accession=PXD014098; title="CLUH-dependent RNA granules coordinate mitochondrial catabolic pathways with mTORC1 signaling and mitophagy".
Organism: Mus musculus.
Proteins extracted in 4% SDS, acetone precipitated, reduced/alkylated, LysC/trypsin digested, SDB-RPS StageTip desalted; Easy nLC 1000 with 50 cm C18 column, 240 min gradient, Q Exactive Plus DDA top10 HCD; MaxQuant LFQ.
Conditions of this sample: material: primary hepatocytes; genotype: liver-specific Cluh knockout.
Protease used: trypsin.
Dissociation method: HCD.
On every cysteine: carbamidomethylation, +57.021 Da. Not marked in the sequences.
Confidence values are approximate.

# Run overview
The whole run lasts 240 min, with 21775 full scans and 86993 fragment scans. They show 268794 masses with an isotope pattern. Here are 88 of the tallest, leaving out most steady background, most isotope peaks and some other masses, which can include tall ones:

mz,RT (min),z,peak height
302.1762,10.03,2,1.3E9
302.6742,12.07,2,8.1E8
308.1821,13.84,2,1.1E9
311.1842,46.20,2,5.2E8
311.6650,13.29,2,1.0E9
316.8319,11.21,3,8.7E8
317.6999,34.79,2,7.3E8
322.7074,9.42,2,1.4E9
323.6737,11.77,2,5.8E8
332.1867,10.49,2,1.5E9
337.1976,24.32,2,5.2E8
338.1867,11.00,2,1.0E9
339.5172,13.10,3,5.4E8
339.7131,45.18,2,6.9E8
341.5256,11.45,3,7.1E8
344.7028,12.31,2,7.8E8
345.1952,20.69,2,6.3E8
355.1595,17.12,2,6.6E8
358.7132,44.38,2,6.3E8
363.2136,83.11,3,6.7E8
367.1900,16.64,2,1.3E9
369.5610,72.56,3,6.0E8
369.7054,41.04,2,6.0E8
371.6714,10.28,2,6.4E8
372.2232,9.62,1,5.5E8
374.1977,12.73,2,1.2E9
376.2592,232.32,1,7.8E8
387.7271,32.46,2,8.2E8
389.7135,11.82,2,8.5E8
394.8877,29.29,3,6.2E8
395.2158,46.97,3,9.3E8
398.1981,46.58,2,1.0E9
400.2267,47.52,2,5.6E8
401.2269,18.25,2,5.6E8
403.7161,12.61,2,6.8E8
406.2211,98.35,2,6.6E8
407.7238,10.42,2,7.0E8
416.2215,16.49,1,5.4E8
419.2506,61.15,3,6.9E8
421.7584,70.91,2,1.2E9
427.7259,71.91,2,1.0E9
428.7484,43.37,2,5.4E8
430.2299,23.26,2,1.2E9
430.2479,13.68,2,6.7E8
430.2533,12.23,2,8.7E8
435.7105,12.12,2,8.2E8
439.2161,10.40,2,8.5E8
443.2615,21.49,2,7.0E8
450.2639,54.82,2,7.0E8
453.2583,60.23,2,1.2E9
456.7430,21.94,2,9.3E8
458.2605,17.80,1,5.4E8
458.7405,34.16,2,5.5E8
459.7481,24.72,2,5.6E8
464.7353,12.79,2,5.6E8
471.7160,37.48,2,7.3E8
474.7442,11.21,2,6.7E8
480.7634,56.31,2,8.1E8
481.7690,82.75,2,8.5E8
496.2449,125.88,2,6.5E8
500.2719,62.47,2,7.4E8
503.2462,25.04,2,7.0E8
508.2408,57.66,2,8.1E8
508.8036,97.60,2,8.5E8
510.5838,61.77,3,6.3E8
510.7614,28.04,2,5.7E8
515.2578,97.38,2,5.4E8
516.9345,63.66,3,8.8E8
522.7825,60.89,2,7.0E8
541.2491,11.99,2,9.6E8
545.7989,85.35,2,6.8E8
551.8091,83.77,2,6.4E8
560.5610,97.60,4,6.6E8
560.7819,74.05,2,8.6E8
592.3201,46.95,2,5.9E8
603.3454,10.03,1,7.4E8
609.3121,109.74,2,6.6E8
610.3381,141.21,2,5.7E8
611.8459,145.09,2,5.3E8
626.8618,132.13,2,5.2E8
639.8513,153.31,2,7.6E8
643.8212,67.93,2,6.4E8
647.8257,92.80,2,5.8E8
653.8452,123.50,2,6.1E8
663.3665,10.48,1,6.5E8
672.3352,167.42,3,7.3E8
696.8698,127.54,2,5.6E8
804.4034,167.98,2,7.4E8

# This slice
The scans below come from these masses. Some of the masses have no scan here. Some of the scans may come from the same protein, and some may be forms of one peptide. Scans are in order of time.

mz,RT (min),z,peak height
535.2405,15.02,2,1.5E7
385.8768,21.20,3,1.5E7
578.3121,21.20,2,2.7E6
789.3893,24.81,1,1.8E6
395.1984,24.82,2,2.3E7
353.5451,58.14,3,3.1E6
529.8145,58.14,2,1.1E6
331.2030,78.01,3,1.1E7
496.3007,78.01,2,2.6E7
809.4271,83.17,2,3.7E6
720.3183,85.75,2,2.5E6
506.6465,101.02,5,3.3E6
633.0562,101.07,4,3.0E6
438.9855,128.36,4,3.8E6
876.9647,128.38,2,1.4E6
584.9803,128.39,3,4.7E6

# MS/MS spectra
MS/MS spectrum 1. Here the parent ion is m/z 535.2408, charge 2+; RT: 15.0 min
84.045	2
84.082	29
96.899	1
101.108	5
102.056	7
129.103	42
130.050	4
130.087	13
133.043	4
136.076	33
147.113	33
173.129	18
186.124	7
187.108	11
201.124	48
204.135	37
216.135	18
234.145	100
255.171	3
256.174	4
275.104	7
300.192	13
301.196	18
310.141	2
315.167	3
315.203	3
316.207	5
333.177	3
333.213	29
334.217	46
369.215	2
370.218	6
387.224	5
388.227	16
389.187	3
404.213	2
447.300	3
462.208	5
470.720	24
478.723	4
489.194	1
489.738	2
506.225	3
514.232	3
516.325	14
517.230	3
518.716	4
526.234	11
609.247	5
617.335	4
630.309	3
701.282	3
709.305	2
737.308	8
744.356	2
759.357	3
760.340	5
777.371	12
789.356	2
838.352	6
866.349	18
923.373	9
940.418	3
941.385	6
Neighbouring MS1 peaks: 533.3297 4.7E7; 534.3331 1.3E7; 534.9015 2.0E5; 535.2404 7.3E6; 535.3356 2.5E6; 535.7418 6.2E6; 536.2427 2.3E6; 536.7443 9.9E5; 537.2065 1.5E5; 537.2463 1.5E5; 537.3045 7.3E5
Identified fragments:
ion	m/z
y1	147.11
y2	204.14
y3	333.18
y5	617.34
y6	777.37
y6 2+	389.19
y7 2+	470.72
b1	130.05
b4	609.25
b5	737.31
b6	866.35
b7	923.37
y1-H2O	129.10
y1-NH3	130.09
y2-H2O	186.12
y2-NH3	187.11
y3-H2O	315.17
y6-H2O	759.36
y6-NH3	760.34
y7-NH3 2+	462.21
b2-H2O	275.10
a1	102.06
a6	838.35
parent-H2O 2+	526.23
immonium E-H2O	84.05
immonium K-NH3	84.08
immonium K	101.11
immonium C(cam)	133.04
immonium Y	136.08
Hits:
1) [+42.0106]-SYCRQEGK	99%

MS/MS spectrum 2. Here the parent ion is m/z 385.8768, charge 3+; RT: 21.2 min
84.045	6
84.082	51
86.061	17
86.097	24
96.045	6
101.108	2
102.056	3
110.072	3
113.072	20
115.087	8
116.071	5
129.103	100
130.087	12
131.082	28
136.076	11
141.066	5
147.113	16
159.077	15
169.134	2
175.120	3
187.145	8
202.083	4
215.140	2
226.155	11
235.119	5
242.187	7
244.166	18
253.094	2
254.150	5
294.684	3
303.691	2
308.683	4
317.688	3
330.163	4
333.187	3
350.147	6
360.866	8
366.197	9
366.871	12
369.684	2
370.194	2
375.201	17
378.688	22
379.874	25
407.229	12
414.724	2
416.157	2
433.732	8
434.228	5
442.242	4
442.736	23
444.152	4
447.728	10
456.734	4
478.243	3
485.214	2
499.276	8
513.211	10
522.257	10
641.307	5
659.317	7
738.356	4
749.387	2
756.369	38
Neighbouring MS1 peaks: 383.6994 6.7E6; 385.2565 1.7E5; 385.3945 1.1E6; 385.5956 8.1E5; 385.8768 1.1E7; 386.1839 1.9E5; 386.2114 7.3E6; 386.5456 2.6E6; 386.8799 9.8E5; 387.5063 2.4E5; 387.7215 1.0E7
Identified fragments:
ion	m/z
y1	147.11
y2	244.17
y3	407.23
y4	522.26
y5	659.32
y5 2+	330.16
y6	756.37
y6 2+	378.69
y7 2+	442.74
y8 2+	499.28
y8 3+	333.19
y9 3+	366.87
b2	159.08
b6 2+	317.69
b7 2+	375.20
b8 2+	456.73
y1-H2O	129.10
y1-NH3	130.09
y2-H2O	226.16
y5-H2O	641.31
y6-H2O	738.36
y6-H2O 2+	369.68
y7-H2O 2+	433.73
b2-H2O	141.07
b3-H2O	254.15
b6-H2O 2+	308.68
b7-H2O 2+	366.20
b8-H2O 2+	447.73
a2	131.08
parent-H2O 3+	379.87
internal TL-CO	187.15
internal TL	215.14
internal PH	235.12
internal LK	242.19
internal HD	253.09
internal PHD	350.15
internal HDY	416.16
internal KPHD	478.24
internal PHDY	513.21
immonium K-NH3	84.08
immonium L/I	86.10
immonium K	101.11
immonium H	110.07
immonium Y	136.08
Hits:
1) GTLKPHDYPK	99%

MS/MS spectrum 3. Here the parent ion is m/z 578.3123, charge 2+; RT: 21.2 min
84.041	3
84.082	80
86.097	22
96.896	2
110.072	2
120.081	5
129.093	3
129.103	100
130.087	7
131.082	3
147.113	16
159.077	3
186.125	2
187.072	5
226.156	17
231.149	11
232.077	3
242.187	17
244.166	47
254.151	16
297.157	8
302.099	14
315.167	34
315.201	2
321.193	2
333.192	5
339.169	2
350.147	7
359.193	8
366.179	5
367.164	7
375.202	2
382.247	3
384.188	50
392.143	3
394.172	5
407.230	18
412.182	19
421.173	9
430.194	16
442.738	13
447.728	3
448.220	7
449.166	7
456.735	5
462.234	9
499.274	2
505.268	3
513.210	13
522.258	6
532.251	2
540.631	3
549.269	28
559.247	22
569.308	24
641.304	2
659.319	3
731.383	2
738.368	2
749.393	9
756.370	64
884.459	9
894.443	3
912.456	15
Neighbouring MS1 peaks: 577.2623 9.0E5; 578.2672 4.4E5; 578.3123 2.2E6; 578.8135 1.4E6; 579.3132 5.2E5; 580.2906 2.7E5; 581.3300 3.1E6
Same neutral mass as scan 2, at another charge and at about the same time. Recurring here: scan 2's y1, y2, y3, y4, y5, y6, y7 2+ and y8 2+.
Identified fragments:
ion	m/z
y1	147.11
y2	244.17
y3	407.23
y4	522.26
y5	659.32
y6	756.37
y7	884.46
y7 2+	442.74
y8 2+	499.27
b2	159.08
b7	749.39
b7 2+	375.20
b8	912.46
b8 2+	456.74
b9 2+	505.27
y1-H2O	129.10
y1-NH3	130.09
y2-H2O	226.16
y5-H2O	641.30
y6-H2O	738.37
b3-H2O	254.15
b4-H2O	382.25
b7-H2O	731.38
b8-H2O	894.44
b8-H2O 2+	447.73
b8-NH3 2+	448.22
a2	131.08
parent-H2O 2+	569.31
internal PHD	350.15
internal PHDY	513.21
immonium K-NH3	84.08
immonium L/I	86.10
immonium H	110.07
Hits:
1) GTLKPHDYPK	99%

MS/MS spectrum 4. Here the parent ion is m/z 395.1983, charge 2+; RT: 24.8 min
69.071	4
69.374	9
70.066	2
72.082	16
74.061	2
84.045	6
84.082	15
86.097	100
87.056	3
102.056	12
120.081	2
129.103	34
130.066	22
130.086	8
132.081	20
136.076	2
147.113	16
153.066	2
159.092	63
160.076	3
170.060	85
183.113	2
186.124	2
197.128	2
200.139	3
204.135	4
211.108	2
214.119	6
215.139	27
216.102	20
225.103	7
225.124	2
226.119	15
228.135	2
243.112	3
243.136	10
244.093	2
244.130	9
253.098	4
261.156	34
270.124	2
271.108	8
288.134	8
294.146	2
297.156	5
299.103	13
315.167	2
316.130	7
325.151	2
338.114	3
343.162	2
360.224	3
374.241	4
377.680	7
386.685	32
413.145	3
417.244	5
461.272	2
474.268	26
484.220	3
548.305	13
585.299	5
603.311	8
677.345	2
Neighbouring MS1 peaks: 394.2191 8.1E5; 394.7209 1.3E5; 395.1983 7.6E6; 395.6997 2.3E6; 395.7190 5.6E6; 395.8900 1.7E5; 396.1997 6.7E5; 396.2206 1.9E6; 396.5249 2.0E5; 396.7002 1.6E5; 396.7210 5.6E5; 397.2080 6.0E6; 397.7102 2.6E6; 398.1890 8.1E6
Identified fragments:
ion	m/z
y1	147.11
y2	261.16
y3	360.22
y4	417.24
y5	474.27
y6	603.31
b2	316.13
y1-H2O	129.10
y1-NH3	130.09
y2-NH3	244.13
y6-H2O	585.30
a2	288.13
parent-NH3 2+	386.69
internal GGV	214.12
internal EGG	244.09
internal EGGV	343.16
immonium V	72.08
immonium E-H2O	84.05
immonium K-NH3	84.08
immonium N	87.06
immonium E	102.06
immonium W	159.09
Hits:
1) WEGGVNK	99%

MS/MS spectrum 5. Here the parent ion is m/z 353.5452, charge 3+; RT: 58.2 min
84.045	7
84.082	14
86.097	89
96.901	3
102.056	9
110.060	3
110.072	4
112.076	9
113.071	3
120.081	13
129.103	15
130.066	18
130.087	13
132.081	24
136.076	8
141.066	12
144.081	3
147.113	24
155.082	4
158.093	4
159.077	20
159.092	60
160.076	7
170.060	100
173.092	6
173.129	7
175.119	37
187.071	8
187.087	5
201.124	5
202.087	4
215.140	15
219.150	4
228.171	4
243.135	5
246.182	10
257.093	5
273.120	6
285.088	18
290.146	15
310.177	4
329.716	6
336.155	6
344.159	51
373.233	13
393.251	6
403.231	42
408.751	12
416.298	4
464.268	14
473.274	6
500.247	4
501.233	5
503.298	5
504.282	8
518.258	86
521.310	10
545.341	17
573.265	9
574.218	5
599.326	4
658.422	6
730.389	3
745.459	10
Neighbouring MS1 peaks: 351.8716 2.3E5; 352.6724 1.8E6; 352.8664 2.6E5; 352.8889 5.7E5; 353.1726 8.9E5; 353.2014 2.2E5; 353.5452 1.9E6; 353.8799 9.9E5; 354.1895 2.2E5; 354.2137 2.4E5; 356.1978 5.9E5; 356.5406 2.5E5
Identified fragments:
ion	m/z
y1	147.11
y3	416.30
y4	545.34
y5	658.42
y5 2+	329.72
y6	745.46
y6 2+	373.23
y7 2+	408.75
y8 2+	473.27
b2	243.14
y1-H2O	129.10
y1-NH3	130.09
y8-H2O 2+	464.27
a2	215.14
immonium E-H2O	84.05
immonium K-NH3	84.08
immonium L/I	86.10
immonium E	102.06
Hits:
1) LEASIERIK	99%

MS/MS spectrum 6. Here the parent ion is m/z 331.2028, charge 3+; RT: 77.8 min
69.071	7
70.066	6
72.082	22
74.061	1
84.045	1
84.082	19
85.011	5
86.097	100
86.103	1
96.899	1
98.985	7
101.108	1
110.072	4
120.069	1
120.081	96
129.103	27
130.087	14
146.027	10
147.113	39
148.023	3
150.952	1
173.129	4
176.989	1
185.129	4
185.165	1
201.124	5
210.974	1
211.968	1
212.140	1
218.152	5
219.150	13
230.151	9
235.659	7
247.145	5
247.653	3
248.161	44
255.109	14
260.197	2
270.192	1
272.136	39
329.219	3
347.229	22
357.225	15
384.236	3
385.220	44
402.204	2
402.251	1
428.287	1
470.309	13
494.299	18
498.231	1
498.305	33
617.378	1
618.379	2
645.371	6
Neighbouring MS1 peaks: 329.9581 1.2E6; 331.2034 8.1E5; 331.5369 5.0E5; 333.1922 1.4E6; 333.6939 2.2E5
Identified fragments:
ion	m/z
y1	147.11
y1 2+	74.06
y2	248.16
y3	347.23
y4	494.30
y4 2+	247.65
b2	272.14
b3	385.22
b4	498.31
b5	645.37
y1-H2O	129.10
y1-NH3	130.09
y2-H2O	230.15
y3-H2O	329.22
b2-NH3	255.11
a3	357.23
a4	470.31
a5	617.38
internal VT-CO	173.13
internal VT	201.12
internal FV-CO	219.15
internal FV	247.15
internal RI	270.19
immonium V	72.08
immonium K-NH3	84.08
immonium L/I	86.10
immonium K	101.11
immonium F	120.08
Hits:
1) DRIIFVTK	99%

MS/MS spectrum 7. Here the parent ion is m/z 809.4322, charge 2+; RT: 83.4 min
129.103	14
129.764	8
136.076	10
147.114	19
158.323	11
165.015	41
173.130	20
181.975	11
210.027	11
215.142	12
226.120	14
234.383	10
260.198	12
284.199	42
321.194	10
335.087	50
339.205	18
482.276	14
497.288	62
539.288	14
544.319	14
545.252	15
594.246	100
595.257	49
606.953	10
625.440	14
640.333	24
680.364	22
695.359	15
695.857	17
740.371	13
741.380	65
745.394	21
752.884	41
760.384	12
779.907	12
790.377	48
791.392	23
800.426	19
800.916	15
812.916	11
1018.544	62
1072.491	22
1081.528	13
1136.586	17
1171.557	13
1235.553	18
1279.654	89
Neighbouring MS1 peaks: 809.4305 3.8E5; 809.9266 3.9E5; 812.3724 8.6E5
Identified fragments: -
Hits: unassigned

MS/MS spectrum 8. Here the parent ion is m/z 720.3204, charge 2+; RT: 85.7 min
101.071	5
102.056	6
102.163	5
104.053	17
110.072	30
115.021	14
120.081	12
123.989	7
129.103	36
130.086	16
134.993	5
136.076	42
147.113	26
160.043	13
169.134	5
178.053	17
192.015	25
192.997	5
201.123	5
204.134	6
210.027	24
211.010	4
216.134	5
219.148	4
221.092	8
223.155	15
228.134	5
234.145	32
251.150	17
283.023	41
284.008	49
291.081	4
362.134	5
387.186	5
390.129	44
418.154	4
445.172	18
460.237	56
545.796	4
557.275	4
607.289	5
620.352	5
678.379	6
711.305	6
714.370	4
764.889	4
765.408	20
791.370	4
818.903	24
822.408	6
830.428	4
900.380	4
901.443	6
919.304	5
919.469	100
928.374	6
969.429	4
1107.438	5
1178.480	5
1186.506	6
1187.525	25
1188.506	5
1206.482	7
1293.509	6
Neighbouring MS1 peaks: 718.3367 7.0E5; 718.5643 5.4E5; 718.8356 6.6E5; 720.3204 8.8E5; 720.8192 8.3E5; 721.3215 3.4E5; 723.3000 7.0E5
Identified fragments:
ion	m/z
y1	147.11
y2	234.15
y5	620.35
y7	822.41
y8	919.47
y8 2+	460.24
y10 2+	607.29
b3	390.13
b9	1107.44
b10	1206.48
b11	1293.51
y1-H2O	129.10
y1-NH3	130.09
y2-H2O	216.13
y8-H2O	901.44
a3	362.13
parent-H2O 2+	711.31
immonium Q	101.07
immonium M	104.05
immonium Y	136.08
Hits:
1) [-17.0265]-QDYMPSDRMVSK	99%

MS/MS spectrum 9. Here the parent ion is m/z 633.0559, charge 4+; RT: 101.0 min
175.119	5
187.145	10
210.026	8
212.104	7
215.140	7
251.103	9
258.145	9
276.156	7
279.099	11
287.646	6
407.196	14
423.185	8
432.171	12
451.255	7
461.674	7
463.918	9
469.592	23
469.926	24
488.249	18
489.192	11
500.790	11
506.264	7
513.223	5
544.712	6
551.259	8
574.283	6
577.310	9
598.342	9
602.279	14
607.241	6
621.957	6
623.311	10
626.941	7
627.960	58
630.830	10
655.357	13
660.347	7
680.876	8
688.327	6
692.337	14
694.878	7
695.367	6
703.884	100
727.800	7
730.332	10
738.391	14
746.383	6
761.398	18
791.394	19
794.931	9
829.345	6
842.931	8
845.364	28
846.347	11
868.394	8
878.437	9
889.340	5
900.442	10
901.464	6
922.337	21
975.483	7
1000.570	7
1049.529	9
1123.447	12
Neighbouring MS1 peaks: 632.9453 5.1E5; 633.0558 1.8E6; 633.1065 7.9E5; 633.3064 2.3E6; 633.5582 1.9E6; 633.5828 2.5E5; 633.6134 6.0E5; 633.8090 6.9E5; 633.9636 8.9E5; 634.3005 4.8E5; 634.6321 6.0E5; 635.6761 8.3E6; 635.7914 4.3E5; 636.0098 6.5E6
Identified fragments:
ion	m/z
y2	276.16
y3	407.20
y4	506.26
y10 2+	598.34
y11 2+	655.36
y12 2+	703.88
y12 3+	469.59
y13 2+	761.40
y14 2+	842.93
y15 2+	900.44
y18 2+	1049.53
b3	432.17
b4	489.19
b5	602.28
b6	730.33
b7	845.36
b7 2+	423.19
b9	1123.45
y2-H2O	258.15
y12-H2O 2+	694.88
y12-NH3 2+	695.37
a5	574.28
internal PN	212.10
internal DY-CO	251.10
internal DY	279.10
y12 3+ iso1	469.93
Hits:
1) MYHGIQDYDPNSPRVHLVMEK	99%

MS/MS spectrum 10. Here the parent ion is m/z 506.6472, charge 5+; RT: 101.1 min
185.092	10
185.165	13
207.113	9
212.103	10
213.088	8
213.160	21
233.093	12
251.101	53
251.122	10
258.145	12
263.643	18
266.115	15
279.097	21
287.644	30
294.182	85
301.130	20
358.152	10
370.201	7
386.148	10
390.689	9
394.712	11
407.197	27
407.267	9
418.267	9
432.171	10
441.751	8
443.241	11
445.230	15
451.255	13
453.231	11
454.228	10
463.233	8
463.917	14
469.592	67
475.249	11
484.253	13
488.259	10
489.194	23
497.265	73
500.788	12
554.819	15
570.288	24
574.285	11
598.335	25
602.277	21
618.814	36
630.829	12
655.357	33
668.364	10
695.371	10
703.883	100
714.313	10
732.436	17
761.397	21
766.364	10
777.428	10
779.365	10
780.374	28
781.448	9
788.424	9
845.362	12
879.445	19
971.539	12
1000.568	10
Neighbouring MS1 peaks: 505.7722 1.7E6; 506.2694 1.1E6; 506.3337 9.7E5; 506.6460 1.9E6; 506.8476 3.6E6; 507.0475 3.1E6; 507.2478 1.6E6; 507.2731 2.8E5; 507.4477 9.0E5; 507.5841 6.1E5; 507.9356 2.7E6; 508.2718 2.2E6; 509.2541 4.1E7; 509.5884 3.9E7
The same neutral mass as scan 9, in a different charge state and at about the same time. Shared peaks include that scan's b5, b7, y3, y10 2+, y11 2+, y12 2+, y12 3+ and y13 2+.
Identified fragments:
ion	m/z
y3	407.20
y9 2+	554.82
y10 2+	598.34
y11 2+	655.36
y12 2+	703.88
y12 3+	469.59
y13 2+	761.40
b3	432.17
b4	489.19
b5	602.28
b7	845.36
y2-H2O	258.15
y4-H2O	488.26
y12-NH3 2+	695.37
a5	574.29
internal YHG	358.15
Hits:
1) MYHGIQDYDPNSPRVHLVMEK	99%

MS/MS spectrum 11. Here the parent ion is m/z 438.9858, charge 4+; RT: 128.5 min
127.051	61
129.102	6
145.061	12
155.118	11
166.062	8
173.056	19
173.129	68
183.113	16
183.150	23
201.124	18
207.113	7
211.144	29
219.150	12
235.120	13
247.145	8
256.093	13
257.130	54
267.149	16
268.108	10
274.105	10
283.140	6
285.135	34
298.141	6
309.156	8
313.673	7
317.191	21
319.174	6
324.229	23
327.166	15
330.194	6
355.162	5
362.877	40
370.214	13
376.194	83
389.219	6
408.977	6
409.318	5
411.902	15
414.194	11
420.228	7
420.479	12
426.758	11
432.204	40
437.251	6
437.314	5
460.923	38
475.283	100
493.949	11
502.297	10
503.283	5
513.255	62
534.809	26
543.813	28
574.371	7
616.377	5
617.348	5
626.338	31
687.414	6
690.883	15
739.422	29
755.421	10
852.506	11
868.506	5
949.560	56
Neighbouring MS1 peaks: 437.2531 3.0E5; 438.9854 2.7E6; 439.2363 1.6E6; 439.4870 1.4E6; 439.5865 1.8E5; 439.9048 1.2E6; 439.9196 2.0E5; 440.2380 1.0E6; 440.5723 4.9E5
Identified fragments:
ion	m/z
y3	319.17
y4	376.19
y5	513.26
y5 2+	257.13
y6	626.34
y6 2+	313.67
y7	739.42
y7 2+	370.21
y7 3+	247.15
y8	852.51
y8 2+	426.76
y9	949.56
y9 2+	475.28
y9 3+	317.19
y10 2+	543.81
y10 3+	362.88
y11 2+	617.35
y11 3+	411.90
y12 2+	690.88
y12 3+	460.92
y13 3+	493.95
b2	173.06
b3	274.11
y10-H2O 2+	534.81
b3-H2O	256.09
b4-H2O	355.16
a2	145.06
internal TV-CO	173.13
internal TV-H2O	183.11
internal PL-CO	183.15
internal TV	201.12
internal PL	211.14
internal HP	235.12
internal FH	285.14
internal PLL	324.23
internal FFH	432.20
internal PLLI	437.31
internal PLLIH	574.37
Hits:
1) GDTVFFHPLLIHGSGR	99%

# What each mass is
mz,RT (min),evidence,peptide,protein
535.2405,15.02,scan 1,[+42.0106]-SYCRQEGK,Chchd4
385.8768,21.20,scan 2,GTLKPHDYPK,Phyh
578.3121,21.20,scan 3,GTLKPHDYPK,Phyh
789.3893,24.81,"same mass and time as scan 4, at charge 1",WEGGVNK,Phyh
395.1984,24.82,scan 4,WEGGVNK,Phyh
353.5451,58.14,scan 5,LEASIERIK,Gng12
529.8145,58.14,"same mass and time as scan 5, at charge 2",LEASIERIK,Gng12
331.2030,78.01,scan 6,DRIIFVTK,Chchd4
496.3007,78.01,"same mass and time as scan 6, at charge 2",DRIIFVTK,Chchd4
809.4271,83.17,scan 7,no label,-
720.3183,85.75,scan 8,[-17.0265]-QDYMPSDRMVSK,Phyh
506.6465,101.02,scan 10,MYHGIQDYDPNSPRVHLVMEK,Phyh
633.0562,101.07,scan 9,MYHGIQDYDPNSPRVHLVMEK,Phyh
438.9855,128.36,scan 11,GDTVFFHPLLIHGSGR,Phyh
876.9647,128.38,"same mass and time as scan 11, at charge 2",GDTVFFHPLLIHGSGR,Phyh
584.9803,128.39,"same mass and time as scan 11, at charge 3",GDTVFFHPLLIHGSGR,Phyh

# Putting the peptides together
- Scans 1 and 6: 2 peptides of Mitochondrial intermembrane space import and assembly protein 40 (Chchd4, Q8VEA4). These scans cover residues 2-17 of its 139 residues.
- Scans 2, 3, 4, 8, 9, 10 and 11: 5 peptides of Phytanoyl-CoA dioxygenase, peroxisomal (Phyh, O35386). These scans cover residues 109-120 and 215-268 of its 338 residues.